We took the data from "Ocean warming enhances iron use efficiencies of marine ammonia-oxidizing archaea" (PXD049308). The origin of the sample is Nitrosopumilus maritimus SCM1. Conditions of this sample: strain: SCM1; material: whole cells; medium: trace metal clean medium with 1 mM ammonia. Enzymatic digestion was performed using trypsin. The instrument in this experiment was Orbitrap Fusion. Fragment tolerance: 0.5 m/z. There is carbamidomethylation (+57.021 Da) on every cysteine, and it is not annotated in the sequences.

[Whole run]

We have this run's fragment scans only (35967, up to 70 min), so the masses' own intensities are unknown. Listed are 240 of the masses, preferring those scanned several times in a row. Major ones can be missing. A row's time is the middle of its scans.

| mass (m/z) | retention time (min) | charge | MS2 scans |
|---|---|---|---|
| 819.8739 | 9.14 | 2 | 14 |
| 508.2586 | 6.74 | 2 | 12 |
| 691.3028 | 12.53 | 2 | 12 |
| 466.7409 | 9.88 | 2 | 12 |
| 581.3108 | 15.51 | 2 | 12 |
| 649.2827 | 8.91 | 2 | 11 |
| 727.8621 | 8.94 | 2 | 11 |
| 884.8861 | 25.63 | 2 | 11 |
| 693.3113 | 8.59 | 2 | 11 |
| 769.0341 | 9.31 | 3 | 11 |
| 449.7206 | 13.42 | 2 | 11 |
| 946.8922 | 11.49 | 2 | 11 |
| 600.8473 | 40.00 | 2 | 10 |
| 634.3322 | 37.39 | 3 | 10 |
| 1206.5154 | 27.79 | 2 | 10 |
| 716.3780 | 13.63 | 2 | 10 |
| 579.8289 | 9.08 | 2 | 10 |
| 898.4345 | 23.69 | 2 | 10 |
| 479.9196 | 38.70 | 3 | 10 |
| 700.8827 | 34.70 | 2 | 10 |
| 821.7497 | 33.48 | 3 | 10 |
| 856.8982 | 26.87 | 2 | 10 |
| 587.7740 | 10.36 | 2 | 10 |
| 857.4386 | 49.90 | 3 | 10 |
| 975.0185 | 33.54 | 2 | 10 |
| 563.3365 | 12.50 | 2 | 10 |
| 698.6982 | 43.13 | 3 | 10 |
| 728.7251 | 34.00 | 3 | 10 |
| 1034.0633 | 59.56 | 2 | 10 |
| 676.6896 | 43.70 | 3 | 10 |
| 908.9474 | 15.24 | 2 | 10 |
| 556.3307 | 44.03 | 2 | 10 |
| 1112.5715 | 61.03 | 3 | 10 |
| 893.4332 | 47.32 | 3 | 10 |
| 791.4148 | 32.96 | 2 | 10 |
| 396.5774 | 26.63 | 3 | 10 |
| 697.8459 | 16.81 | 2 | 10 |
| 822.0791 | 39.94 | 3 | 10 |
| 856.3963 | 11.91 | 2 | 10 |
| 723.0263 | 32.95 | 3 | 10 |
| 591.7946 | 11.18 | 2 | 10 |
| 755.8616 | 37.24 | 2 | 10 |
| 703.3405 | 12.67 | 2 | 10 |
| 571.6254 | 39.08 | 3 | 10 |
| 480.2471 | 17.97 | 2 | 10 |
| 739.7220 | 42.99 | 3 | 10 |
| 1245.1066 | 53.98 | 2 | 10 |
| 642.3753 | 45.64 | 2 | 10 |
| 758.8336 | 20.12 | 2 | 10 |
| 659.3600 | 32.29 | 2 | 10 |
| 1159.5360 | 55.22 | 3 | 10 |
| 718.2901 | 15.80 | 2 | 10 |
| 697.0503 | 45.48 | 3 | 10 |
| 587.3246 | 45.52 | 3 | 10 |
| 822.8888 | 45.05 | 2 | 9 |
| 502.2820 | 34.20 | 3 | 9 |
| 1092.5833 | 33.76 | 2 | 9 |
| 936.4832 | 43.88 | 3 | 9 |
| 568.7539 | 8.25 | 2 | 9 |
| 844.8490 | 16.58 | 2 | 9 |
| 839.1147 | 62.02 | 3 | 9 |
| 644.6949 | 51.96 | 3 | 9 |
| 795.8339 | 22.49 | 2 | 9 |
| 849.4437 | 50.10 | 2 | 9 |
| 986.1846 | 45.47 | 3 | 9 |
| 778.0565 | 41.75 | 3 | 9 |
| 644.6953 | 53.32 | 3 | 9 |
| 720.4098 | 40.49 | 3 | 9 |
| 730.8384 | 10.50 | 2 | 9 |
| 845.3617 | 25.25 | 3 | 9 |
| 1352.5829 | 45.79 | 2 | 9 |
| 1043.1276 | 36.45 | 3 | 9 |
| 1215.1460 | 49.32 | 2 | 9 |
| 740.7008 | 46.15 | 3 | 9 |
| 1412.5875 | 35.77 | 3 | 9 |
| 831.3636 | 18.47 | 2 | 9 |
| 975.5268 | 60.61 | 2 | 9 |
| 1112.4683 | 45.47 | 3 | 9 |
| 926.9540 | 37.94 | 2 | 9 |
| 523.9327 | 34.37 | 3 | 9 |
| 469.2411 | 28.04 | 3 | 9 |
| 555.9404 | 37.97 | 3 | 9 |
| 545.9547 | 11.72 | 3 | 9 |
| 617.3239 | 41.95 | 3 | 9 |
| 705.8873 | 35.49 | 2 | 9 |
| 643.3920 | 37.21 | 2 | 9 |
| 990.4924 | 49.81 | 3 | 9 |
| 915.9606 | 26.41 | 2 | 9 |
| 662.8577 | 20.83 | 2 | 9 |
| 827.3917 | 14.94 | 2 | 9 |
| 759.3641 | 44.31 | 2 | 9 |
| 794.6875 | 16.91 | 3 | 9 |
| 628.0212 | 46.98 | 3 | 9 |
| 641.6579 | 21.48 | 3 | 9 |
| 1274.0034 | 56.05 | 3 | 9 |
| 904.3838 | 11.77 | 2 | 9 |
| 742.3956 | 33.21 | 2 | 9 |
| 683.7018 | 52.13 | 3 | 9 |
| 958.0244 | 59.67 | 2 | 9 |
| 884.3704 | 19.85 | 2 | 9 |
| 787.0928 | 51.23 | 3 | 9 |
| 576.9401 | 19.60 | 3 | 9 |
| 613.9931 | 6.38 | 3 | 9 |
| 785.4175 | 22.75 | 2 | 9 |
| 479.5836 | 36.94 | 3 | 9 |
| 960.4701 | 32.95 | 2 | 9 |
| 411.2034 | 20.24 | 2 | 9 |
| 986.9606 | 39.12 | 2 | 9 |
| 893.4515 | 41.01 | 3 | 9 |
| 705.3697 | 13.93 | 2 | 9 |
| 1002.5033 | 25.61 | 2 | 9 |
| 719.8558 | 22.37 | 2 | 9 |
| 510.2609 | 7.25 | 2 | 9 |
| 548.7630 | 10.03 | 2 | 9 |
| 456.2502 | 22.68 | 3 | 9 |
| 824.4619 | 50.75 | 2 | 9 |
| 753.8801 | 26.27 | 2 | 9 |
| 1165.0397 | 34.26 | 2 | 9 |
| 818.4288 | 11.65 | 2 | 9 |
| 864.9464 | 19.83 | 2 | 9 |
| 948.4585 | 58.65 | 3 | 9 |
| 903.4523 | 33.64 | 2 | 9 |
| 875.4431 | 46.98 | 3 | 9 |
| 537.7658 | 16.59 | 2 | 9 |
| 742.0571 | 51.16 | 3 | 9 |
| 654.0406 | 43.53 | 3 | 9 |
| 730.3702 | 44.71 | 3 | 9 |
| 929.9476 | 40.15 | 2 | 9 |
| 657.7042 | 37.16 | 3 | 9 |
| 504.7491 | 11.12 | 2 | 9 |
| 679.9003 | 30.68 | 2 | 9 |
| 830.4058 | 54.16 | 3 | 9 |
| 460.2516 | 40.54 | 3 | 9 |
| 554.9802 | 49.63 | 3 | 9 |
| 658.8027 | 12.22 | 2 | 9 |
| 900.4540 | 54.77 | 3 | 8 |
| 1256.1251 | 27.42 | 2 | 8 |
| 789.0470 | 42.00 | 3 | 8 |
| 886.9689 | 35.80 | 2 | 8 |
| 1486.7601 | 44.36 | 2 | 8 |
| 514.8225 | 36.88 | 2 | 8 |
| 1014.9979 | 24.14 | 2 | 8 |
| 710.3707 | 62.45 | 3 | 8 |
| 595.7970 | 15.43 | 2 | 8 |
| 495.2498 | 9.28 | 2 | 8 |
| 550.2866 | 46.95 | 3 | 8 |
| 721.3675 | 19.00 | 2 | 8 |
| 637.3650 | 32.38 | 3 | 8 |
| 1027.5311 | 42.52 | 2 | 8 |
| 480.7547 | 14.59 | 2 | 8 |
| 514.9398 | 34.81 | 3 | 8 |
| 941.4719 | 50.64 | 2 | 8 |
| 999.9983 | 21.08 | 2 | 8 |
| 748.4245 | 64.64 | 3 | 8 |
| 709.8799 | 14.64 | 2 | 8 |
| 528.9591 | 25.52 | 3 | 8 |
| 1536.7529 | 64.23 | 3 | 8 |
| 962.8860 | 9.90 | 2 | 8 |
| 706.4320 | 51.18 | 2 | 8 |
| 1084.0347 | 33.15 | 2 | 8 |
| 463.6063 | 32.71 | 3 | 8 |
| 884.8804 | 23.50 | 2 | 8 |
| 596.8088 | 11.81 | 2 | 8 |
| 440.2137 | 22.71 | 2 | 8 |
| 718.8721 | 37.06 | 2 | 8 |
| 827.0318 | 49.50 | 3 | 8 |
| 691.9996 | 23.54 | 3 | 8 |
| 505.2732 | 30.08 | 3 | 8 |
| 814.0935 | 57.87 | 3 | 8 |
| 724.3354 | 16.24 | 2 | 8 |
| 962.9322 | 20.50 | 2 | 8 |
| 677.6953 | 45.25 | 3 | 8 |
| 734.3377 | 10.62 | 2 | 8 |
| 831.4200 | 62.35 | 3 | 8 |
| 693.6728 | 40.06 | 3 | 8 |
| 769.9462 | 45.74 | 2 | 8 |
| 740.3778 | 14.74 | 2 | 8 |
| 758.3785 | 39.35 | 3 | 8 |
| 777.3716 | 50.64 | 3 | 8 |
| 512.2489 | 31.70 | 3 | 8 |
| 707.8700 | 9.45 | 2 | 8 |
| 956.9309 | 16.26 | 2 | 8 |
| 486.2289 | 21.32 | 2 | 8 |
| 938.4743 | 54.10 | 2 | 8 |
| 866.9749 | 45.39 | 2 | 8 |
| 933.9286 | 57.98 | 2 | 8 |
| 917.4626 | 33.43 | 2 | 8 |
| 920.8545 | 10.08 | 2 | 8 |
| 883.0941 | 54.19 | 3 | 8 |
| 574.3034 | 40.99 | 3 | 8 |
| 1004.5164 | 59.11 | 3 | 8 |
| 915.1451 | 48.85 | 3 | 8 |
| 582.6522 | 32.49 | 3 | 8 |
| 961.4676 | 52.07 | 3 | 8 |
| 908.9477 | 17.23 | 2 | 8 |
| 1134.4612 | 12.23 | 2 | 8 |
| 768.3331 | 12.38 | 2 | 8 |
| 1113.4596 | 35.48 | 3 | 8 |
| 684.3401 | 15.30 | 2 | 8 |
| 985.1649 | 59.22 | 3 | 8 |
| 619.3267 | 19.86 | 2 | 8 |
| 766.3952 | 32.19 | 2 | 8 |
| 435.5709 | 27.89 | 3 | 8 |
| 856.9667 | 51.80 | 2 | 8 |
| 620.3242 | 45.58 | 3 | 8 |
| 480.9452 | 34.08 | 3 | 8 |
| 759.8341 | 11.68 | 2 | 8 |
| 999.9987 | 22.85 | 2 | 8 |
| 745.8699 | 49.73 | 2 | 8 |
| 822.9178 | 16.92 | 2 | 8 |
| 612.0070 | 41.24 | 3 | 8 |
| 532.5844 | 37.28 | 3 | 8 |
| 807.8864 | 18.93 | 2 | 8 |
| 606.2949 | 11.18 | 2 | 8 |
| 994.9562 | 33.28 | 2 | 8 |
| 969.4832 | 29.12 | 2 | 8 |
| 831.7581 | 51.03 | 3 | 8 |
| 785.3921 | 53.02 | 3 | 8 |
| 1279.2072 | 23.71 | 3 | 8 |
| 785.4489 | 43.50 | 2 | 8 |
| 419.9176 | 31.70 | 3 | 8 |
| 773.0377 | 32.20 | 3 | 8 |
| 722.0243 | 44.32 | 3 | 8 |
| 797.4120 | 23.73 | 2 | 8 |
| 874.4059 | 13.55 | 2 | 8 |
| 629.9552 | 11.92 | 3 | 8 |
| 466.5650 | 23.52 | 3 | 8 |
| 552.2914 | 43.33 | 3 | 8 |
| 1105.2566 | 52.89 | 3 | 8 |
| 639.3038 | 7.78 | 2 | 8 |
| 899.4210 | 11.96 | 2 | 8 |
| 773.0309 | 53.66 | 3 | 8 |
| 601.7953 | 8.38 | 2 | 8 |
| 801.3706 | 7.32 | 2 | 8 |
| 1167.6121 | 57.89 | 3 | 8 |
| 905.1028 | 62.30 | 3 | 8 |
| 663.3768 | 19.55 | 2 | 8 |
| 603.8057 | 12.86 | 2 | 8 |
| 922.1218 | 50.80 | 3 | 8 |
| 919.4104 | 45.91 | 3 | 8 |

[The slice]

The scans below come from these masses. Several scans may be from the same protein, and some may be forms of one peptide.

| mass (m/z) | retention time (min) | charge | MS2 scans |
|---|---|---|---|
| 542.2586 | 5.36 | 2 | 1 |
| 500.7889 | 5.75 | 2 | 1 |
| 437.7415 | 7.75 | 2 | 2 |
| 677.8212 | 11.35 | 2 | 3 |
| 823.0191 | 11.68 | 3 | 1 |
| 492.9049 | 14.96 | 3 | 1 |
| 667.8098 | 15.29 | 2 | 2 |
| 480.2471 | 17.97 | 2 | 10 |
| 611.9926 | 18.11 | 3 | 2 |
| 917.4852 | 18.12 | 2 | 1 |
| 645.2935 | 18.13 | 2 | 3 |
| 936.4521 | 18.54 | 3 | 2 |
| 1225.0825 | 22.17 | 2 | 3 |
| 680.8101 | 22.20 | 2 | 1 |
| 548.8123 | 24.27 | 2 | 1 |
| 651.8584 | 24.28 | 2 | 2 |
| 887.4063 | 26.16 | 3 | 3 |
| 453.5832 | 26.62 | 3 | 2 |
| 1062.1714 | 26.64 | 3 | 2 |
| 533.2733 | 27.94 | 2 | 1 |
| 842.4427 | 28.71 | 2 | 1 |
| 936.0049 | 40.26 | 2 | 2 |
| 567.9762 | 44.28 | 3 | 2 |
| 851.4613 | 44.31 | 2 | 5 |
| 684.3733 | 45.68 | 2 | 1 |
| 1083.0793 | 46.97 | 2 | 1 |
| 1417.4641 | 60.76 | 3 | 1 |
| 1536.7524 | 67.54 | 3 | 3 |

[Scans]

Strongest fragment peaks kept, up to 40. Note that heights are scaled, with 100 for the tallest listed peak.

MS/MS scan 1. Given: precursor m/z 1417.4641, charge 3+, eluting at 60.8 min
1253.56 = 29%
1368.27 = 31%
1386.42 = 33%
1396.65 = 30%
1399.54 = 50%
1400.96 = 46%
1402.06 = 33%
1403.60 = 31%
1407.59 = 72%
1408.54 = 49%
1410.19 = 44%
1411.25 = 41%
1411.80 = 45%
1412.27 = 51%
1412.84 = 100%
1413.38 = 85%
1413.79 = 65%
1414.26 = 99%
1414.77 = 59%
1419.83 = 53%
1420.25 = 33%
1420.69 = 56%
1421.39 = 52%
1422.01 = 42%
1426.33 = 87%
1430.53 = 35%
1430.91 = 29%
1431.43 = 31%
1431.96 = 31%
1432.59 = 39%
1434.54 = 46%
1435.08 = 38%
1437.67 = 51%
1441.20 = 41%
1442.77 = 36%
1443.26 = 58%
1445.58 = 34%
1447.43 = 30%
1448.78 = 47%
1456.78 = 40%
Peak annotations: none made
Potential peptides: not identified

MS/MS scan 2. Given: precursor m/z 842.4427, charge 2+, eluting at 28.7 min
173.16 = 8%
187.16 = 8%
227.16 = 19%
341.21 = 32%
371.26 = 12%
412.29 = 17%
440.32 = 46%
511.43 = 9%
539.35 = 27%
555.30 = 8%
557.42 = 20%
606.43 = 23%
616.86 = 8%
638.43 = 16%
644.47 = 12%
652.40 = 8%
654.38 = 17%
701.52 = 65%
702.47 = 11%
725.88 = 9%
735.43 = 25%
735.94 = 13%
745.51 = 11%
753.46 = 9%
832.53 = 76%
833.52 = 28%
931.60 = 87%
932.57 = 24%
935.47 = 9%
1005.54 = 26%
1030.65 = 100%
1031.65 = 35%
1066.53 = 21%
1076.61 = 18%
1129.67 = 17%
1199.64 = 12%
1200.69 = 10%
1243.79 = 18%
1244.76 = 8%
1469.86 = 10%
Peak annotations: 557.42 [y(5)]; 644.47 [y(6) +S]; 701.52 [y(7) +G]; 832.53 [y(8) +M]; 931.60 [y(9) +V]; 1030.65 [y(10) +V]; 1129.67 [y(11) +V]; 1243.79 [y(12) +N]; 1469.86 [y(14) +PE]; 555.30 [b(5)]; 654.38 [b(6) +V]; 753.46 [b(7) +V]; 371.26 [y(3)-H2O]; 539.35 [y(5)-H2O]; 735.43 [b(7)-H2O]; 187.16 [a(2)]; 702.47 [y(7) iso1]; 932.57 [y(9) iso1]; 1031.65 [y(10) iso1]; 1244.76 [y(12) iso1]
Potential peptides: {"DVPENVVVMGSPATIR": "99%"}

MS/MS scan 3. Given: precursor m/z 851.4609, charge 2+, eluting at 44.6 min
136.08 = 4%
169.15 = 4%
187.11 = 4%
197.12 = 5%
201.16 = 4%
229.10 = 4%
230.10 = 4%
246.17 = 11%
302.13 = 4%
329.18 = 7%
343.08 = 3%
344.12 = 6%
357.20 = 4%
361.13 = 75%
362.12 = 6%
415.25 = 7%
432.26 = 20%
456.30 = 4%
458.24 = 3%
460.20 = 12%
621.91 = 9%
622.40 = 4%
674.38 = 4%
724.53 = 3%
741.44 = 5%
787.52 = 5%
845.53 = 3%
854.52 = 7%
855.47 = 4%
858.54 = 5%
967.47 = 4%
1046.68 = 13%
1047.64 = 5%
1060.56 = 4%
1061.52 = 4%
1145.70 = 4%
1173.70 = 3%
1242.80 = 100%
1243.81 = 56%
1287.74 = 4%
Peak annotations: 674.38 [y(6)]; 787.52 [y(7) +L]; 858.54 [y(8) +A]; 1046.68 [y(10) +ST]; 1145.70 [y(11) +V]; 1242.80 [y(12) +P]; 621.91 [y(12)^2+]; 246.17 [b(2) +MN]; 361.13 [b(3) +D]; 460.20 [b(4) +V]; 229.10 [b(2)-NH3]; 343.08 [b(3)-H2O]; 344.12 [b(3)-NH3]; 432.26 [a(4)]; 362.12 [b(3) iso1]; 1047.64 [y(10) iso1]; 1243.81 [y(12) iso1]
Potential peptides: {"MNDVPVSTALTAIIEK": "99%"}

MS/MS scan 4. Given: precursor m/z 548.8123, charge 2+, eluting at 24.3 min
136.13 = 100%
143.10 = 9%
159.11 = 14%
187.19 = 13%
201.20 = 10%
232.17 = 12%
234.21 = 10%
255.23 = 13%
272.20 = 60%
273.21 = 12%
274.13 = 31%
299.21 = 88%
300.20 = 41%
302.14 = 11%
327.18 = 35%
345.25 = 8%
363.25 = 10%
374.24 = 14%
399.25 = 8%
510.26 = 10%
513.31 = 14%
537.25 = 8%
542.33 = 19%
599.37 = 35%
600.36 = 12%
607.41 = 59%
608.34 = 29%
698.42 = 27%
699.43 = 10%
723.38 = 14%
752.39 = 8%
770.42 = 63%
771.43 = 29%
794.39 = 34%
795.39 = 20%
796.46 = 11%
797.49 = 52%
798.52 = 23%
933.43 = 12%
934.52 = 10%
Peak annotations: 234.21 [y(2) +SK]; 542.33 [y(5) +PPN]; 599.37 [y(6) +G]; 698.42 [y(7) +V]; 797.49 [y(8) +V]; 399.25 [b(3) +WIV]; 537.25 [b(5)-H2O]; 933.43 [b(9)-NH3]; 272.20 [a(2)]; 600.36 [y(6) iso1]; 699.43 [y(7) iso1]; 798.52 [y(8) iso1]
Potential peptides: {"WIVVGPPNSK": "99%"}

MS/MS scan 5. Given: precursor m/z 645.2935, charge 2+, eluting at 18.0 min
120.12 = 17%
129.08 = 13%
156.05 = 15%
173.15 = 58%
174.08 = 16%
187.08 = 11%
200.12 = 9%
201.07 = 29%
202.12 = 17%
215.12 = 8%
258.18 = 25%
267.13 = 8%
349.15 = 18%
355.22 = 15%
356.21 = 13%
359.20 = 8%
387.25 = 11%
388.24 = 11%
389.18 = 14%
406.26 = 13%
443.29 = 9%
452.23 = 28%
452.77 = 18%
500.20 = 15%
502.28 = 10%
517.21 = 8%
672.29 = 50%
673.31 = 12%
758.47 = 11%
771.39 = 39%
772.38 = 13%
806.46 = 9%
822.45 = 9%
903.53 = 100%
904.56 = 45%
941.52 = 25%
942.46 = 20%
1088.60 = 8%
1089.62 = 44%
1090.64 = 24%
Peak annotations: 156.05 [y(1) +H]; 500.20 [y(4) +SEQ]; 672.29 [y(6) +GD]; 771.39 [y(7) +V]; 941.52 [y(9) +GL]; 1088.60 [y(10) +F]; 202.12 [b(2) +NS]; 349.15 [b(3) +F]; 406.26 [b(4) +G]; 267.13 [y(2)-NH3]; 388.24 [b(4)-H2O]; 389.18 [b(4)-NH3]; 502.28 [b(5)-NH3]; 120.12 [Imm-F]; 673.31 [y(6) iso1]
Potential peptides: {"NSFGLVGDSEQH": "99%"}

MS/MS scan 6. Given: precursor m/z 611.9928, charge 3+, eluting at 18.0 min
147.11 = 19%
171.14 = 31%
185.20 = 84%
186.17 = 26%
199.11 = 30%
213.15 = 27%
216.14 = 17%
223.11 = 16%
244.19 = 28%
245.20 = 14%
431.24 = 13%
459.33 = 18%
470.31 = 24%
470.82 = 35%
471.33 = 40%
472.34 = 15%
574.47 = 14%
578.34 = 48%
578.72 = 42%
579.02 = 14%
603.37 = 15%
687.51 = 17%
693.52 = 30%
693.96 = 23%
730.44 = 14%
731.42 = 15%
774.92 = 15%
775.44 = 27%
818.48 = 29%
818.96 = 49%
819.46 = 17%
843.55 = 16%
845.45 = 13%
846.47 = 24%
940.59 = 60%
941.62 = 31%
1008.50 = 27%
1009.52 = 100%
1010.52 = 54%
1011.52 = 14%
Peak annotations: 147.11 [y(1) +K]; 459.33 [y(4) +VNV]; 687.51 [y(6) +ID]; 843.55 [y(8) +GV]; 940.59 [y(9) +P]; 470.82 [y(9)^2+]; 578.34 [y(11)^2+ +SK]; 693.52 [y(13)^2+ +TE]; 774.92 [y(14)^2+ +Y]; 818.48 [y(15)^2+ +S]; 199.11 [b(2) +TP]; 431.24 [b(4)-H2O]; 171.14 [a(2)]; 574.47 [y(5) or b(11)^2+]; 941.62 [y(9) iso1]
Potential peptides: {"TPSYTESKPGVIDVNVK": "99%"}

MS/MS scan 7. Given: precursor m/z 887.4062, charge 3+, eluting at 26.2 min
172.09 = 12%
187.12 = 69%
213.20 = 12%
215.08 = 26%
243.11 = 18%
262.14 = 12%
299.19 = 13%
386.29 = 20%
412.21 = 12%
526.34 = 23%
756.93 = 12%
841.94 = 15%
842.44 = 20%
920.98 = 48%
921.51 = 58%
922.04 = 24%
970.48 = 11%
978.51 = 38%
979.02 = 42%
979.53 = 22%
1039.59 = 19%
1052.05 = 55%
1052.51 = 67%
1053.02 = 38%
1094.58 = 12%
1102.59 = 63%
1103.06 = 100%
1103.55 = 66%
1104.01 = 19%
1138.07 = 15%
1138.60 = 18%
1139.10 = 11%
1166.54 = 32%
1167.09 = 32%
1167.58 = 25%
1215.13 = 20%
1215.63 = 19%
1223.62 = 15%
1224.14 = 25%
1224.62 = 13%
Peak annotations: 262.14 [y(2) +DK]; 526.34 [y(4) +YT]; 1039.59 [y(8)]; 756.93 [y(12)^2+]; 841.94 [y(14)^2+ +GL]; 920.98 [y(16)^2+ +GT]; 1052.05 [y(18)^2+ +FD]; 1102.59 [y(19)^2+ +T]; 1138.07 [y(20)^2+ +A]; 1166.54 [y(21)^2+ +G]; 1223.62 [y(22)^2+ +N]; 215.08 [b(2) +DV]; 386.29 [b(4) +NG]; 187.12 [a(2)]; 978.51 [b(10) or y(17)^2+]
Potential peptides: {"DVNGATFDGTGLTEQDERLDYTDK": "90%"}

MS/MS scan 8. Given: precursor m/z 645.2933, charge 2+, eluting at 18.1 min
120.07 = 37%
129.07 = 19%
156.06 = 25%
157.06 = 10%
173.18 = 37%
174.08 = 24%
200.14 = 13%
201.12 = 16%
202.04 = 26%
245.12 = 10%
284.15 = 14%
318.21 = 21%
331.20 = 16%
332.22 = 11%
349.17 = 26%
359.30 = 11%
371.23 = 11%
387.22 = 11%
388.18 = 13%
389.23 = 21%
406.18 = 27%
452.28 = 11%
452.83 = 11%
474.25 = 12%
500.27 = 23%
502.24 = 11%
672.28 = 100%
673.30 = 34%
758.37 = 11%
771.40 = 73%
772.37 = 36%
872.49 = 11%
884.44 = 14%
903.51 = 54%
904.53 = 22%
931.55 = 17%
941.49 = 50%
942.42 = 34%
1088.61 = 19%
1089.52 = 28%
Same precursor as scan 5 and at about the same time. Recurring here: that scan's b(3), b(4), y(1), y(4), y(6), y(7), y(9) and y(10).
Peak annotations: 156.06 [y(1) +H]; 284.15 [y(2) +Q]; 500.27 [y(4) +SE]; 672.28 [y(6) +GD]; 771.40 [y(7) +V]; 884.44 [y(8) +L]; 941.49 [y(9) +G]; 1088.61 [y(10) +F]; 202.04 [b(2) +NS]; 349.17 [b(3) +F]; 406.18 [b(4) +G]; 331.20 [b(3)-H2O]; 388.18 [b(4)-H2O]; 389.23 [b(4)-NH3]; 502.24 [b(5)-NH3]; 120.07 [Imm-F]; 673.30 [y(6) iso1]; 772.37 [y(7) iso1]; 942.42 [y(9) iso1]
Potential peptides: {"NSFGLVGDSEQH": "99%"}

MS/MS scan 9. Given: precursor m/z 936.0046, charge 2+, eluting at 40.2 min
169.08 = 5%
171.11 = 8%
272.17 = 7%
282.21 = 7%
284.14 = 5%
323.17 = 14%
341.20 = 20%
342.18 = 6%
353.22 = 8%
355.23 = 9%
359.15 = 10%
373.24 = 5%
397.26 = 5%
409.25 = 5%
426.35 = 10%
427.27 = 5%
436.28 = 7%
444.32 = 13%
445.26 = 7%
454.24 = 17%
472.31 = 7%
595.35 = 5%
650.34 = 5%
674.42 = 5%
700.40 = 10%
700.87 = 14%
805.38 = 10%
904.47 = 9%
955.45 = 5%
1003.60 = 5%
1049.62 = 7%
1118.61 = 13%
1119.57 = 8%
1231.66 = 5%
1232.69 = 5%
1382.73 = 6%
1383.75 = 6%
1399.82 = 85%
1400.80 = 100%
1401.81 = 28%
Peak annotations: 445.26 [y(4)]; 674.42 [y(6) +ND]; 805.38 [y(7) +M]; 904.47 [y(8) +V]; 1003.60 [y(9) +V]; 1118.61 [y(10) +D]; 1231.66 [y(11) +I]; 1399.82 [y(13) +PA]; 700.87 [y(13)^2+]; 171.11 [b(2) +VA]; 272.17 [b(3) +T]; 359.15 [b(4) +S]; 472.31 [b(5) +I]; 1382.73 [y(13)-NH3]; 341.20 [b(4)-H2O]; 454.24 [b(5)-H2O]; 1049.62 [b(11)-NH3]; 444.32 [a(5)]; 1119.57 [y(10) iso1]; 1232.69 [y(11) iso1]; 1383.75 [y(13)-NH3 iso1]
Potential peptides: {"VATSIPAIDVVMNDGIQK": "99%"}

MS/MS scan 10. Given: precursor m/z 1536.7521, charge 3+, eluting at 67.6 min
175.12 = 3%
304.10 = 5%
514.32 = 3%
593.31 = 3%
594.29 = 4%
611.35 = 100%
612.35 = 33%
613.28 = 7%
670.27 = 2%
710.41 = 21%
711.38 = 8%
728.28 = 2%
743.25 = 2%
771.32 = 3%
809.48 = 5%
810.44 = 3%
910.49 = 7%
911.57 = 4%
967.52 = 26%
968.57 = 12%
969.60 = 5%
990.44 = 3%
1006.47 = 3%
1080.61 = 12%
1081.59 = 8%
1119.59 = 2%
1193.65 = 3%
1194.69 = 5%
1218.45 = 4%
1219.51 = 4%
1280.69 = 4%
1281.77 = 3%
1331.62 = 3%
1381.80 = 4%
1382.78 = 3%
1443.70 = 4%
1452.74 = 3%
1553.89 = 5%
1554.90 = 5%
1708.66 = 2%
Peak annotations: none made
Potential peptides: none found

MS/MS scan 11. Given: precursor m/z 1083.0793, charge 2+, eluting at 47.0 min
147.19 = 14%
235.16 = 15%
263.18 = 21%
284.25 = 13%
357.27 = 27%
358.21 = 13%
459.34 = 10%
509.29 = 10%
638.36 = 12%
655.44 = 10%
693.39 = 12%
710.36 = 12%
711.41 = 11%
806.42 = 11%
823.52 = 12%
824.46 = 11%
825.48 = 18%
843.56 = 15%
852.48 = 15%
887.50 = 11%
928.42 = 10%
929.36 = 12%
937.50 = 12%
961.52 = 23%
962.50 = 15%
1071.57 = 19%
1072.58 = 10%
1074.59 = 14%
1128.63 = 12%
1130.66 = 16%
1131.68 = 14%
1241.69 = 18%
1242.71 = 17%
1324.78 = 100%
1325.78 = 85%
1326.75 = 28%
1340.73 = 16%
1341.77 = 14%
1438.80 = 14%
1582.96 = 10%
Peak annotations: 147.19 [y(1) +K]; 509.29 [y(4) +AYQ]; 638.36 [y(5) +E]; 852.48 [y(7) +TL]; 1128.63 [y(9) +YI]; 1324.78 [y(11) +PV]; 284.25 [b(3) +GLL]; 710.36 [b(8)-H2O]; 823.52 [b(9)-H2O]; 1325.78 [y(11) iso1]
Potential peptides: {"GLLEGNGSIPVYITLEAYQK": "90%"}

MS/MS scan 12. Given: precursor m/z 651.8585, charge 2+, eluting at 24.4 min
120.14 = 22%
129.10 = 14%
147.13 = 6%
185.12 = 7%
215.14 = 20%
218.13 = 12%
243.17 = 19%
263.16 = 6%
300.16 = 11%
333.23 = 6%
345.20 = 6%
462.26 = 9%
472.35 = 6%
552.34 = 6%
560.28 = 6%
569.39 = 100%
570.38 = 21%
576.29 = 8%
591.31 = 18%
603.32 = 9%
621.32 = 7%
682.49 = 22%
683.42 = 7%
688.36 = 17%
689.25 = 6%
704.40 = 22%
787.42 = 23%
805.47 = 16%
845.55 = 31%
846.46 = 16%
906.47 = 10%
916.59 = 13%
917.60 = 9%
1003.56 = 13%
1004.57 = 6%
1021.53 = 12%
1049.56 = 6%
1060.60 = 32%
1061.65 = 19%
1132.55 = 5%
Peak annotations: 472.35 [y(4)]; 569.39 [y(5) +P]; 682.49 [y(6) +I]; 845.55 [y(7) +Y]; 916.59 [y(8) +A]; 1003.56 [y(9) +S]; 1060.60 [y(10) +G]; 243.17 [b(2) +IE]; 300.16 [b(3) +G]; 621.32 [b(6) +SAY]; 552.34 [y(5)-NH3]; 603.32 [b(6)-H2O]; 215.14 [a(2)]; 570.38 [y(5) iso1]; 683.42 [y(6) iso1]; 846.46 [y(7) iso1]; 917.60 [y(8) iso1]; 1004.57 [y(9) iso1]; 1061.65 [y(10) iso1]
Potential peptides: {"IEGSAYIPPLSR": "99%"}

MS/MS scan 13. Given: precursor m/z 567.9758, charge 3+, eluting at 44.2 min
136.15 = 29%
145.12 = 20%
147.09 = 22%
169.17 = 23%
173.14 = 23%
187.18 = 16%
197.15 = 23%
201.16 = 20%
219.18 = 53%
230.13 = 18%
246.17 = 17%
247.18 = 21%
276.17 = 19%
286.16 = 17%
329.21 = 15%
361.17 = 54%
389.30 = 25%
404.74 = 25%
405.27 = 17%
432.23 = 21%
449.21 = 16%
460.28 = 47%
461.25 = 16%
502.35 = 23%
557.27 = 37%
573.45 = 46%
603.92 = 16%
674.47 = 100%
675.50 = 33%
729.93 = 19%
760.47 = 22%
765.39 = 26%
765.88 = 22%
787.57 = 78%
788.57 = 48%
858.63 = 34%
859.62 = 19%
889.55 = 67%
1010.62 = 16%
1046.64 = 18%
The same neutral mass as scan 3, at another charge and at about the same time. Recurring here: that scan's b(2), b(3), b(4), y(6), y(7), y(8) and y(10).
Peak annotations: 147.09 [y(1) +K]; 276.17 [y(2) +E]; 389.30 [y(3) +I]; 502.35 [y(4) +I]; 573.45 [y(5) +A]; 674.47 [y(6) +T]; 787.57 [y(7) +L]; 858.63 [y(8) +A]; 1046.64 [y(10) +ST]; 246.17 [b(2) +MN]; 361.17 [b(3) +D]; 460.28 [b(4) +V]; 557.27 [b(5) +P]; 432.23 [a(4)]; 461.25 [b(4) iso1]; 675.50 [y(6) iso1]; 788.57 [y(7) iso1]; 859.62 [y(8) iso1]
Potential peptides: {"MNDVPVSTALTAIIEK": "99%"}

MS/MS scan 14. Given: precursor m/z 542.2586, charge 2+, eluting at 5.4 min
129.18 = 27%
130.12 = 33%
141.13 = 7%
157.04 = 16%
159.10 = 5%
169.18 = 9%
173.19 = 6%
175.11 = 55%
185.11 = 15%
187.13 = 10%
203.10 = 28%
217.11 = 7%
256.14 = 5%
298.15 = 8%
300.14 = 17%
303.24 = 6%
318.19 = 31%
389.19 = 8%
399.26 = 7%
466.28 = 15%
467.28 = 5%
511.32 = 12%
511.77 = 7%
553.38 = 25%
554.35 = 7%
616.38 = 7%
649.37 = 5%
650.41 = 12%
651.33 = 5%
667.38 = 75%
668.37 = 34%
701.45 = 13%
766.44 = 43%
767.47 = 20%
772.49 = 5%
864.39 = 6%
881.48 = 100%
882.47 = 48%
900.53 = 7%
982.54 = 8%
Peak annotations: 303.24 [y(2) +QR]; 466.28 [y(3) +Y]; 553.38 [y(4) +S]; 667.38 [y(5) +N]; 766.44 [y(6) +V]; 881.48 [y(7) +D]; 982.54 [y(8) +T]; 203.10 [b(2) +TT]; 318.19 [b(3) +D]; 649.37 [y(5)-H2O]; 650.41 [y(5)-NH3]; 864.39 [y(7)-NH3]; 185.11 [b(2)-H2O]; 300.14 [b(3)-H2O]; 399.26 [b(4)-H2O]; 389.19 [a(4)]; 175.11 [y(1) or a(2)]; 467.28 [y(3) iso1]; 554.35 [y(4) iso1]; 651.33 [y(5)-NH3 iso1]; 668.37 [y(5) iso1]; 767.47 [y(6) iso1]; 882.47 [y(7) iso1]
Potential peptides: {"TTDVNSYQR": "99%"}

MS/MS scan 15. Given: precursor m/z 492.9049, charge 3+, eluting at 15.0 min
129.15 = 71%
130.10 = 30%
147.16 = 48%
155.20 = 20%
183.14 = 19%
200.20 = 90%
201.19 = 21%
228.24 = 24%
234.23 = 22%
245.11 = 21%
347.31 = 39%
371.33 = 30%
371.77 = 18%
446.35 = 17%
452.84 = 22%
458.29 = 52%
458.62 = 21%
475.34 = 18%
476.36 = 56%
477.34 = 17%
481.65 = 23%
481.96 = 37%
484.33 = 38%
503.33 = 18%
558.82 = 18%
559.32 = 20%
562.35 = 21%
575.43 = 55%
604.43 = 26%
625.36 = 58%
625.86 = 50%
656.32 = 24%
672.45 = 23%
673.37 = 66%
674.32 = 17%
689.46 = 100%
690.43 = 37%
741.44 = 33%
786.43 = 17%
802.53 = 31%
Peak annotations: 147.16 [y(1) +K]; 234.23 [y(2) +S]; 475.34 [y(4) +LQ]; 604.43 [y(5) +E]; 741.44 [y(6) +H]; 371.33 [y(6)^2+]; 452.84 [y(7)^2+ +Y]; 503.33 [y(8)^2+ +T]; 625.36 [y(10)^2+ +DE]; 228.24 [b(2) +NI]; 129.15 [y(1)-H2O]; 200.20 [a(2)]
Potential peptides: {"NIDETYHELQSK": "98%"}

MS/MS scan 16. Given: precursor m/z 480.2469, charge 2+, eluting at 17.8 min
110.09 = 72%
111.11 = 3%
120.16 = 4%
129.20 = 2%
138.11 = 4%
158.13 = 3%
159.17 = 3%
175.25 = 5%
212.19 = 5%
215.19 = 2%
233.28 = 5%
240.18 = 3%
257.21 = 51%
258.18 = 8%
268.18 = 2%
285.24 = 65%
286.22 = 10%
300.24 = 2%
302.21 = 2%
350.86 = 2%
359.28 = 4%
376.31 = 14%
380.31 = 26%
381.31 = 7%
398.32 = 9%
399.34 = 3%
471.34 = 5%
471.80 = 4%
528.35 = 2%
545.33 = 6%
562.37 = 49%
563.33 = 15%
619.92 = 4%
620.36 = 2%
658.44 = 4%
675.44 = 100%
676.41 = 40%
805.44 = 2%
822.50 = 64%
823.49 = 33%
Peak annotations: 175.25 [y(1) +R]; 376.31 [y(4) +GSG]; 562.37 [y(5) +W]; 675.44 [y(6) +I]; 822.50 [y(7) +F]; 285.24 [b(2) +HF]; 398.32 [b(3) +I]; 158.13 [y(1)-NH3]; 215.19 [y(2)-NH3]; 302.21 [y(3)-NH3]; 359.28 [y(4)-NH3]; 545.33 [y(5)-NH3]; 658.44 [y(6)-NH3]; 805.44 [y(7)-NH3]; 380.31 [b(3)-H2O]; 257.21 [a(2)]; 471.34 [p-H2O^2+]; 120.16 [Imm-F]; 159.17 [Imm-W]; 399.34 [b(3) iso1]; 563.33 [y(5) iso1]; 676.41 [y(6) iso1]; 823.49 [y(7) iso1]
Potential peptides: {"HFIWGSGR": "99%"}

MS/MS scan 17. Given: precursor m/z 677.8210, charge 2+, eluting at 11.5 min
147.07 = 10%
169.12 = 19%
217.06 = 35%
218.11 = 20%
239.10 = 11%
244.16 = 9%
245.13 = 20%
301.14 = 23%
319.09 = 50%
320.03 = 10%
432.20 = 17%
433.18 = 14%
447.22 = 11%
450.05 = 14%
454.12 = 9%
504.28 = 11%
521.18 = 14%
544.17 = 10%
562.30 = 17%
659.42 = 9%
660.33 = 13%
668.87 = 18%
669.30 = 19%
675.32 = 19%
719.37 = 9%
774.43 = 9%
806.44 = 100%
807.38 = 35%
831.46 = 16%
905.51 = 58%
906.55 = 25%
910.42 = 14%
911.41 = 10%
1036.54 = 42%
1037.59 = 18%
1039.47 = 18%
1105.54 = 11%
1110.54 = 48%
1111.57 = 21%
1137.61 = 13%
Peak annotations: 147.07 [y(1) +K]; 218.11 [y(2) +A]; 447.22 [y(4) +TQ]; 910.42 [y(8)]; 1039.47 [y(9) +E]; 1110.54 [y(10) +A]; 245.13 [b(2) +LM]; 1137.61 [b(10)]; 217.06 [a(2)]; 668.87 [p-H2O^2+]; 911.41 [y(8) iso1]; 1111.57 [y(10) iso1]
Potential peptides: {"LMAEANDYTQAK": "98%"}

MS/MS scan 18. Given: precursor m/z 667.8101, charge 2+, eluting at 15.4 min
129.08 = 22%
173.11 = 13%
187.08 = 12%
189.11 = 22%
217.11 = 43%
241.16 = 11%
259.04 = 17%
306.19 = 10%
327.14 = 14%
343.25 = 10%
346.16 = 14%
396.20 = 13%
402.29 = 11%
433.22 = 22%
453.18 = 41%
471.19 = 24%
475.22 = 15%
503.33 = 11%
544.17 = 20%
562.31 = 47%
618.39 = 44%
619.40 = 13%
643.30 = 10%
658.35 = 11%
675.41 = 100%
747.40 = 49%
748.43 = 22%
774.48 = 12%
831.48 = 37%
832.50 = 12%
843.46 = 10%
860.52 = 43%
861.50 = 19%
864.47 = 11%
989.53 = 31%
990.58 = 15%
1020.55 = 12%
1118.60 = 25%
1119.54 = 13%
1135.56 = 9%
Peak annotations: 402.29 [y(3) +INR]; 618.39 [y(5) +SE]; 747.40 [y(6) +E]; 860.52 [y(7) +L]; 989.53 [y(8) +E]; 1118.60 [y(9) +E]; 217.11 [b(2) +SE]; 346.16 [b(3) +E]; 475.22 [b(4) +E]; 843.46 [y(7)-NH3]; 189.11 [a(2)]; 619.40 [y(5) iso1]; 748.43 [y(6) iso1]; 861.50 [y(7) iso1]; 990.58 [y(8) iso1]; 1119.54 [y(9) iso1]
Potential peptides: {"SEEELESEINR": "99%"}

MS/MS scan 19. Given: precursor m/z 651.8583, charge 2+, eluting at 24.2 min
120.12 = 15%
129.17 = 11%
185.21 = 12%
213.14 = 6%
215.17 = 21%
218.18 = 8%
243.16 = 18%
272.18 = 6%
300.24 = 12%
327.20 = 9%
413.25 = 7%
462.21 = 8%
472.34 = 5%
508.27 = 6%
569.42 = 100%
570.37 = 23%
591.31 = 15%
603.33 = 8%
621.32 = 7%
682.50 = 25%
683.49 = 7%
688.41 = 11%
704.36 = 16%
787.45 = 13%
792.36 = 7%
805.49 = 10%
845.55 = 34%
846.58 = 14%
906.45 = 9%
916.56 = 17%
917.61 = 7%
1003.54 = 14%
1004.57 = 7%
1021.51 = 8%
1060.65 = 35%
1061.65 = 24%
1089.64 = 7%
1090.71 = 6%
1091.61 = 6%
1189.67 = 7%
The same precursor as scan 12 and at about the same time. The peaks in common include that scan's b(6), y(4), y(5), y(6), y(7), y(8), y(9) and y(10).
Peak annotations: 472.34 [y(4)]; 569.42 [y(5) +P]; 682.50 [y(6) +I]; 845.55 [y(7) +Y]; 916.56 [y(8) +A]; 1003.54 [y(9) +S]; 1060.65 [y(10) +G]; 1189.67 [y(11) +E]; 243.16 [b(2) +IE]; 300.24 [b(3) +G]; 621.32 [b(6) +SAY]; 603.33 [b(6)-H2O]; 215.17 [a(2)]; 272.18 [a(3)]; 570.37 [y(5) iso1]; 683.49 [y(6) iso1]; 846.58 [y(7) iso1]; 917.61 [y(8) iso1]; 1004.57 [y(9) iso1]; 1061.65 [y(10) iso1]
Potential peptides: {"IEGSAYIPPLSR": "99%"}

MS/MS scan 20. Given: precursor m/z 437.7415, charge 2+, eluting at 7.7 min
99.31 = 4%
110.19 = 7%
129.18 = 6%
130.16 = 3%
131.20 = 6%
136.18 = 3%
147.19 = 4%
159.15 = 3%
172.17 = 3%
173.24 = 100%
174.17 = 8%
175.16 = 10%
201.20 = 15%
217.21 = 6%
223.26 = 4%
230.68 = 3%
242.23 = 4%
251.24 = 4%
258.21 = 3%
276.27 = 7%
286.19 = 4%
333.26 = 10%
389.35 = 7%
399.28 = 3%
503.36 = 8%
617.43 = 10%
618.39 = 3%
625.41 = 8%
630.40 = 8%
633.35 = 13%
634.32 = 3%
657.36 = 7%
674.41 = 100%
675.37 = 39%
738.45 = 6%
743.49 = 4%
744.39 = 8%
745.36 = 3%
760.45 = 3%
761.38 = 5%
Peak annotations: 175.16 [y(1) +R]; 276.27 [y(2) +T]; 389.35 [y(3) +L]; 503.36 [y(4) +N]; 617.43 [y(5) +N]; 674.41 [y(6) +G]; 201.20 [b(2) +SL]; 657.36 [y(6)-NH3]; 173.24 [a(2)]; 618.39 [y(5) iso1]; 675.37 [y(6) iso1]
Potential peptides: {"SLGNNLTR": "98%"}

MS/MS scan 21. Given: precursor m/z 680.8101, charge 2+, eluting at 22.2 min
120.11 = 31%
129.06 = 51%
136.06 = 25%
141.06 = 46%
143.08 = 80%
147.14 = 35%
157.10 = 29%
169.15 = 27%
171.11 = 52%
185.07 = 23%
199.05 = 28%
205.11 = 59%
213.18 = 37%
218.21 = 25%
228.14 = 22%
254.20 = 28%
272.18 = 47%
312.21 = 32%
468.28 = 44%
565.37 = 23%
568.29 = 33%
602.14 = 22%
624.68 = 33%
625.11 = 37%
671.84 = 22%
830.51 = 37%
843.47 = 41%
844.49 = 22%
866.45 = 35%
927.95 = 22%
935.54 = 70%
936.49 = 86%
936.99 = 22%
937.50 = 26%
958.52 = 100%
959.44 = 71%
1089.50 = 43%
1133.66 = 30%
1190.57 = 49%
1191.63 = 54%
Peak annotations: 147.14 [y(1) +K]; 218.21 [y(2) +A]; 843.47 [y(7)]; 958.52 [y(8) +D]; 1089.50 [y(9) +M]; 1190.57 [y(10) +T]; 171.11 [b(2) +AV]; 272.18 [b(3) +T]; 129.06 [y(1)-H2O]; 254.20 [b(3)-H2O]; 143.08 [a(2)]; 671.84 [p-H2O^2+]; 120.11 [Imm-F]; 136.06 [Imm-Y]; 844.49 [y(7) iso1]; 959.44 [y(8) iso1]
Potential peptides: {"AVTMDGEYFEAK": "99%"}

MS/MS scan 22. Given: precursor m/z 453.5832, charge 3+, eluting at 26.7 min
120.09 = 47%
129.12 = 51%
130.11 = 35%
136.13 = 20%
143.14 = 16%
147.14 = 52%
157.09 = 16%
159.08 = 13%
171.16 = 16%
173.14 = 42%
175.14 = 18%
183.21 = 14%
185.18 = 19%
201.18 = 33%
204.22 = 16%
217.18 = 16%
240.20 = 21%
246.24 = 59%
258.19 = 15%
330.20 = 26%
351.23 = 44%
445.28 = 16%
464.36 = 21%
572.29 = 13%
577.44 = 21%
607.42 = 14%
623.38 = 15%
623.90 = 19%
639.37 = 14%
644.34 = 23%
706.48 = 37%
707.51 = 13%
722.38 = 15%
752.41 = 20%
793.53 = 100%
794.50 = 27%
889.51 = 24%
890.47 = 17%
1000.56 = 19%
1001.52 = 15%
Peak annotations: 147.14 [y(1) +K]; 246.24 [y(2) +V]; 639.37 [y(5) +DYD]; 752.41 [y(6) +I]; 889.51 [y(7) +H]; 445.28 [y(7)^2+]; 623.38 [y(11)^2+]; 171.16 [b(2) +IG]; 258.19 [b(3) +S]; 607.42 [b(6) +LVH]; 129.12 [y(1)-H2O]; 240.20 [b(3)-H2O]; 143.14 [a(2)]; 136.13 [Imm-Y]; 890.47 [y(7) iso1]
Potential peptides: {"IGSLVHIDYDVK": "99%"}

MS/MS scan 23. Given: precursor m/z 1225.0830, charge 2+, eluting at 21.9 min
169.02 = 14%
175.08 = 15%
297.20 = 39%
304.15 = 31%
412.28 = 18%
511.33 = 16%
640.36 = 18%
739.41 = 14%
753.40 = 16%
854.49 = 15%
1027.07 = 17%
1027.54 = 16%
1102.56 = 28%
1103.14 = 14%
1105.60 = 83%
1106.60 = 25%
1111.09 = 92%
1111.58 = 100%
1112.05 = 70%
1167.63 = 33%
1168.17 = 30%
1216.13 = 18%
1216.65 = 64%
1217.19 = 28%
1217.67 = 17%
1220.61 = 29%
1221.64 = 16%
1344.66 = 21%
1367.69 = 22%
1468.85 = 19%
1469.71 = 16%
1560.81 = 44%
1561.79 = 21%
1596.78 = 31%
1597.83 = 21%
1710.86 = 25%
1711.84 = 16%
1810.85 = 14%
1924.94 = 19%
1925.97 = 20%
Peak annotations: 175.08 [y(1) +R]; 304.15 [y(2) +E]; 1105.60 [y(10)]; 1220.61 [y(11) +D]; 1367.69 [y(12) +F]; 1468.85 [y(13) +T]; 1596.78 [y(15) +GA]; 1710.86 [y(16) +N]; 1924.94 [y(18) +DV]; 1027.07 [y(19)^2+ +K]; 1111.09 [y(21)^2+ +PA]; 1167.63 [y(22)^2+ +I]; 640.36 [b(6)]; 739.41 [b(7) +V]; 1344.66 [b(13)]; 1216.13 [p-H2O^2+]; 1106.60 [y(10) iso1]; 1221.64 [y(11) iso1]; 1469.71 [y(13) iso1]; 1597.83 [y(15) iso1]; 1711.84 [y(16) iso1]; 1925.97 [y(18) iso1]
Potential peptides: {"DIPAKDVNGATFDGTGLTEQDER": "99%"}

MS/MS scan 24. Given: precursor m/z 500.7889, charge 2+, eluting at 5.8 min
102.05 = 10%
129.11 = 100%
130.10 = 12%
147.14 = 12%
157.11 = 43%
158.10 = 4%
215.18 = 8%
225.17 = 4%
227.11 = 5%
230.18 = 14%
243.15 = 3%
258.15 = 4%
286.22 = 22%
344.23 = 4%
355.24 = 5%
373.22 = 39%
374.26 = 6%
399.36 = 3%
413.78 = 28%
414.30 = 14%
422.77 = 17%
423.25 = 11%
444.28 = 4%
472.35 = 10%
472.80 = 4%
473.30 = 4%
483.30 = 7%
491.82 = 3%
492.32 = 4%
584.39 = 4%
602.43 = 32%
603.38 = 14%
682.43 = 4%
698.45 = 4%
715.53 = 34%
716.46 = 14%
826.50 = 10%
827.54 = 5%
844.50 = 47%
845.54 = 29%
Peak annotations: 147.14 [y(1) +K]; 373.22 [y(3) +PE]; 602.43 [y(5) +TK]; 715.53 [y(6) +I]; 844.50 [y(7) +E]; 422.77 [y(7)^2+]; 157.11 [b(2) +GV]; 286.22 [b(3) +E]; 399.36 [b(4) +I]; 355.24 [y(3)-H2O]; 584.39 [y(5)-H2O]; 698.45 [y(6)-NH3]; 413.78 [y(7)-H2O^2+]; 129.11 [a(2)]; 472.35 [y(8)^2+ or a(5)]; 826.50 [y(7)-H2O or a(8)]; 491.82 [p-H2O^2+]; 374.26 [y(3) iso1]; 603.38 [y(5) iso1]; 716.46 [y(6) iso1]; 845.54 [y(7) iso1]
Potential peptides: {"GVEITKPEK": "99%"}

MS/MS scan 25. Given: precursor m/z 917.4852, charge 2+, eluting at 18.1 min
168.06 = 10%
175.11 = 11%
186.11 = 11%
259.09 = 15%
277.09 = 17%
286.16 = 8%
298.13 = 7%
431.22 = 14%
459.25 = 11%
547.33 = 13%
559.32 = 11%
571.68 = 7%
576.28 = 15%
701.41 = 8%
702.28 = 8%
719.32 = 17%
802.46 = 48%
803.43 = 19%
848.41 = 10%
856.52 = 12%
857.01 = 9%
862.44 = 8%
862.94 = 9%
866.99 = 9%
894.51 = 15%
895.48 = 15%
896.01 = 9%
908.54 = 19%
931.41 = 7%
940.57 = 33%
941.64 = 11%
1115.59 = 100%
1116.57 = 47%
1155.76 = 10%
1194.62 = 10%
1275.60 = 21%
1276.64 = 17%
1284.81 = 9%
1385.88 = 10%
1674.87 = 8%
Peak annotations: 459.25 [y(4)]; 940.57 [y(9)]; 1155.76 [y(11) +SK]; 1284.81 [y(12) +E]; 1385.88 [y(13) +T]; 866.99 [y(16)^2+ +PSY]; 286.16 [b(3) +TPS]; 894.51 [b(8)]; 431.22 [b(4)-H2O]; 908.54 [p-H2O^2+]; 941.64 [y(9) iso1]
Potential peptides: {"TPSYTESKPGVIDVNVK": "90%"}

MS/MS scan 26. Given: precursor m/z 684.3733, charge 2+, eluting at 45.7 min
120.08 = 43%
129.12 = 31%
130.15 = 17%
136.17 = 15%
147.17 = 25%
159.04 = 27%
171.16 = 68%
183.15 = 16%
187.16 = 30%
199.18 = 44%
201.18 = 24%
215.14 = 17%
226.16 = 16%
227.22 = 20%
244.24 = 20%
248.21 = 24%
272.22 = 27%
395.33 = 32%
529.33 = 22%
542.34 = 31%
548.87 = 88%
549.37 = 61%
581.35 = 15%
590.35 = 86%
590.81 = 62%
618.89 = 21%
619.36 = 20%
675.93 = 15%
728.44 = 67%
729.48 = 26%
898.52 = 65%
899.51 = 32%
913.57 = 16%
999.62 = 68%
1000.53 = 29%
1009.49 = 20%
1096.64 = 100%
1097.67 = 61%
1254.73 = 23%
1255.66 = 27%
Peak annotations: 147.17 [y(1) +K]; 248.21 [y(2) +T]; 395.33 [y(3) +F]; 542.34 [y(4) +F]; 728.44 [y(5) +W]; 898.52 [y(7) +GI]; 999.62 [y(8) +T]; 1096.64 [y(9) +P]; 548.87 [y(9)^2+]; 1254.73 [y(11) +GT]; 171.16 [b(2) +IG]; 272.22 [b(3) +T]; 129.12 [y(1)-H2O]; 618.89 [y(11)-H2O^2+]; 244.24 [a(3)]; 120.08 [Imm-F]; 159.04 [Imm-W]; 729.48 [y(5) iso1]; 899.51 [y(7) iso1]; 1000.53 [y(8) iso1]; 1097.67 [y(9) iso1]
Potential peptides: {"IGTPTGIWFFTK": "99%"}

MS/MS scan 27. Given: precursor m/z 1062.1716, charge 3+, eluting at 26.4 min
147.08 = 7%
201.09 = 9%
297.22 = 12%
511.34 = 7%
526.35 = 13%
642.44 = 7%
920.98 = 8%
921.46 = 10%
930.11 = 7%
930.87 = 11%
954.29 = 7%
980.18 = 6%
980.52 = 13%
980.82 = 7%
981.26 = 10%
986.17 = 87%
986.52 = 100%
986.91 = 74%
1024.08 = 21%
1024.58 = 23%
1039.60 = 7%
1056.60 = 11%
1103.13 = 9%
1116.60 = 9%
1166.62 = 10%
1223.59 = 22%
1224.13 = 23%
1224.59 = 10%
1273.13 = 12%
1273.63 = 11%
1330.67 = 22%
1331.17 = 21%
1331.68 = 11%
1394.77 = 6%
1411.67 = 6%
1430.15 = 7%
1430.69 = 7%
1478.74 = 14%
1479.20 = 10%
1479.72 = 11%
Relative to scan 7, the neutral mass is about 524.30 Da heavier. The peaks in common include scan 7's y(4), y(8), y(16)^2+, y(21)^2+ and y(22)^2+.
Peak annotations: 147.08 [y(1) +K]; 526.35 [y(4) +YTD]; 1039.60 [y(8)]; 920.98 [y(16)^2+]; 1166.62 [y(21)^2+]; 1223.59 [y(22)^2+ +N]; 1394.77 [y(25)^2+ +KDV]; 930.11 [y(25)^3+]; 1430.15 [y(26)^2+ +A]; 1478.74 [y(27)^2+ +P]; 986.52 [y(27)^3+]; 1024.08 [y(28)^3+ +I]; 981.26 [b(10)]; 980.18 [y(27)-H2O^3+]; 201.09 [a(2)]; 1056.60 [p-H2O^3+]
Potential peptides: {"DIPAKDVNGATFDGTGLTEQDERLDYTDK": "90%"}

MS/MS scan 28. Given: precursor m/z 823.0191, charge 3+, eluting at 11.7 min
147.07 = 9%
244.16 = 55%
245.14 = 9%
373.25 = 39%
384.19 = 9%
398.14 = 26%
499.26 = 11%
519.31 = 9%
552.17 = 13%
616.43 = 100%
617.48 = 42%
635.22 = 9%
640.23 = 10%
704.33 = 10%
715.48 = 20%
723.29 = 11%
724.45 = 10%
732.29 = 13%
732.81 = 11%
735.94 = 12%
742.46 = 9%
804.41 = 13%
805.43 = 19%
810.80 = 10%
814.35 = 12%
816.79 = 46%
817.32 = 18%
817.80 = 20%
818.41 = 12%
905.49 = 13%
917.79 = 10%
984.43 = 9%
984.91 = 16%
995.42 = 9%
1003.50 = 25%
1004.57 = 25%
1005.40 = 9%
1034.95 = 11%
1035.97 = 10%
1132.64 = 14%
Peak annotations: none made
Potential peptides: unassigned

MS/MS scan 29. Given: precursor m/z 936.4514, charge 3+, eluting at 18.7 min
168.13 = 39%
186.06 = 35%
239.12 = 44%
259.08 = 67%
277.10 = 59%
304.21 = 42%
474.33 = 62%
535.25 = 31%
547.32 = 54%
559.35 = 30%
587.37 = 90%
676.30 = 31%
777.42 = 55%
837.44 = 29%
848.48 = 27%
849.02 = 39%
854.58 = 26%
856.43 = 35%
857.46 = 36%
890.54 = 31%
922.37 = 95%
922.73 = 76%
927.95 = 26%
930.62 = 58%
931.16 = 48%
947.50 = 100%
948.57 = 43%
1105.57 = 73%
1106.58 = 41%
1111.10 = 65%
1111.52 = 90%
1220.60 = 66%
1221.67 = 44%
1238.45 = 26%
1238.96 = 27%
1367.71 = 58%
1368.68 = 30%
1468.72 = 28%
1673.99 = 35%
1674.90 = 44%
Relative to scan 23, this peptide measures about 358.18 Da heavier. Shared peaks include that scan's y(2), y(10), y(11), y(12), y(13) and y(21)^2+.
Peak annotations: 304.21 [y(2) +ER]; 547.32 [y(4) +QD]; 676.30 [y(5) +E]; 777.42 [y(6) +T]; 890.54 [y(7) +L]; 947.50 [y(8) +G]; 1105.57 [y(10) +GT]; 1220.60 [y(11) +D]; 1367.71 [y(12) +F]; 1468.72 [y(13) +T]; 1111.10 [y(21)^2+]; 474.33 [b(4)]; 587.37 [b(5) +I]; 931.16 [b(18)^2+]; 930.62 [p-H2O^3+]; 948.57 [y(8) iso1]; 1106.58 [y(10) iso1]; 1221.67 [y(11) iso1]; 1368.68 [y(12) iso1]
Potential peptides: {"TEKDIPAKDVNGATFDGTGLTEQDER": "90%"}

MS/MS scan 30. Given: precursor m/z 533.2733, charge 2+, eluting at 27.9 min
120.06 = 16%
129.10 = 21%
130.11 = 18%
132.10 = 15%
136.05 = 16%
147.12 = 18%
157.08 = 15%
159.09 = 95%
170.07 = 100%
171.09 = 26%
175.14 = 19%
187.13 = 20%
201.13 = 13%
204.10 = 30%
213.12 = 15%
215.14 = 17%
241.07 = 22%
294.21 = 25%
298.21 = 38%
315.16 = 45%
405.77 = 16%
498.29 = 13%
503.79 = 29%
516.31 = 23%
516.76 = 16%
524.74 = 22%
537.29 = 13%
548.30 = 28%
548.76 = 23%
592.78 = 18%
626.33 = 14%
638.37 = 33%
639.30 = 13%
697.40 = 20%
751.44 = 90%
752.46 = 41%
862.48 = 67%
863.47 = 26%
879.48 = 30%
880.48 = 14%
Peak annotations: 147.12 [y(1) +K]; 294.21 [y(2) +F]; 537.29 [y(4) +NE]; 638.37 [y(5) +T]; 751.44 [y(6) +I]; 879.48 [y(7) +Q]; 315.16 [b(2) +WQ]; 129.10 [y(1)-H2O]; 862.48 [y(7)-NH3]; 298.21 [b(2)-NH3]; 626.33 [b(5)-NH3]; 120.06 [Imm-F]; 639.30 [y(5) iso1]; 752.46 [y(6) iso1]; 863.47 [y(7)-NH3 iso1]; 880.48 [y(7) iso1]
Potential peptides: {"WQITNEFK": "99%"}

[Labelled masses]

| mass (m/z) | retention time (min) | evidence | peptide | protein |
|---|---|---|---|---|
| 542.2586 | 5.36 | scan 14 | TTDVNSYQR | Uncharacterized protein (A9A180) |
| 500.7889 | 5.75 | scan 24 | GVEITKPEK | Glyoxalase/bleomycin resistance protein/dioxygenase (A9A3S3) |
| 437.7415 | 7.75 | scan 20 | SLGNNLTR | Coenzyme Q-binding protein COQ10 START domain-containing protein (A9A1W3) |
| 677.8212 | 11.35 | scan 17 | LMAEANDYTQAK | SMC domain protein (A9A3B8) |
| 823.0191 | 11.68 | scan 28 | unlabelled | - |
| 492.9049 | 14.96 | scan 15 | NIDETYHELQSK | Glyoxalase/bleomycin resistance protein/dioxygenase (A9A3S3) |
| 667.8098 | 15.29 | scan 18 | SEEELESEINR | Asparagine synthase (A9A2C0) |
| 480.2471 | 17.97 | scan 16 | HFIWGSGR | 4Fe-4S ferredoxin iron-sulfur binding domain protein (A9A307) |
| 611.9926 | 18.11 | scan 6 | TPSYTESKPGVIDVNVK | Uncharacterized protein (A9A180) |
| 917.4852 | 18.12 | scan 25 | TPSYTESKPGVIDVNVK | Uncharacterized protein (A9A180) |
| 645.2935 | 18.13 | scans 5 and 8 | NSFGLVGDSEQH | Glyoxalase/bleomycin resistance protein/dioxygenase (A9A3S3) |
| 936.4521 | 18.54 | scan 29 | TEKDIPAKDVNGATFDGTGLTEQDER | 4Fe-4S ferredoxin iron-sulfur binding domain protein (A9A307) |
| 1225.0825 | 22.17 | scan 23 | DIPAKDVNGATFDGTGLTEQDER | 4Fe-4S ferredoxin iron-sulfur binding domain protein (A9A307) |
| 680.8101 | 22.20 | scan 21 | AVTMDGEYFEAK | SMC domain protein (A9A3B8) |
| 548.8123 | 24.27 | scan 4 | WIVVGPPNSK | Glyoxalase/bleomycin resistance protein/dioxygenase (A9A3S3) |
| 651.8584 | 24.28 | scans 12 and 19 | IEGSAYIPPLSR | Acetyltransferase (A9A313) |
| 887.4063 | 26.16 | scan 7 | DVNGATFDGTGLTEQDERLDYTDK | 4Fe-4S ferredoxin iron-sulfur binding domain protein (A9A307) |
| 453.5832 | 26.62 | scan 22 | IGSLVHIDYDVK | Acetyltransferase (A9A313) |
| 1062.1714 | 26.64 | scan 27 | DIPAKDVNGATFDGTGLTEQDERLDYTDK | 4Fe-4S ferredoxin iron-sulfur binding domain protein (A9A307) |
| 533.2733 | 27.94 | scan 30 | WQITNEFK | Coenzyme Q-binding protein COQ10 START domain-containing protein (A9A1W3) |
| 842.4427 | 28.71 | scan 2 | DVPENVVVMGSPATIR | Acetyltransferase (A9A313) |
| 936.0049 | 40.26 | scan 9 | VATSIPAIDVVMNDGIQK | Uncharacterized protein (A9A180) |
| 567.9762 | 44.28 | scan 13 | MNDVPVSTALTAIIEK | Coenzyme Q-binding protein COQ10 START domain-containing protein (A9A1W3) |
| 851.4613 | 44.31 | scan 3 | MNDVPVSTALTAIIEK | Coenzyme Q-binding protein COQ10 START domain-containing protein (A9A1W3) |
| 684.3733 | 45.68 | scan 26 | IGTPTGIWFFTK | Glyoxalase/bleomycin resistance protein/dioxygenase (A9A3S3) |
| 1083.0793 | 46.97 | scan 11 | GLLEGNGSIPVYITLEAYQK | Coenzyme Q-binding protein COQ10 START domain-containing protein (A9A1W3) |
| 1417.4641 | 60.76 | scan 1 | unlabelled | - |
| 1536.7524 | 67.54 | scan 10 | unlabelled | - |

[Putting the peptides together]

- Scans 2, 12, 19 and 22: 3 peptides of Acetyltransferase (Nmar_0245, A9A313). These scans cover residues 36-47, 54-65 and 127-142 of its 158 residues.
- Scans 3, 11, 13, 20 and 30: 4 peptides of Coenzyme Q-binding protein COQ10 START domain-containing protein (Nmar_0188, A9A1W3). These scans cover residues 93-108, 148-167 and 175-190 of its 198 residues.
- Scans 4, 5, 8, 15, 24 and 26: 5 peptides of Glyoxalase/bleomycin resistance protein/dioxygenase (Nmar_1439, A9A3S3). These scans cover residues 42-51, 77-109 and 125-136 of its 136 residues.
- Scans 6, 9, 14 and 25: 3 peptides of Uncharacterized protein (Nmar_0470, A9A180). These scans cover residues 18-26, 74-91 and 110-126 of its 213 residues.
- Scans 7, 16, 23, 27 and 29: 5 peptides of 4Fe-4S ferredoxin iron-sulfur binding domain protein (Nmar_0239, A9A307). These scans cover residues 26-33 and 92-123 of its 178 residues.
- Scans 17 and 21: 2 peptides of SMC domain protein (Nmar_0651, A9A3B8). These scans cover residues 281-292 and 644-655 of its 1174 residues.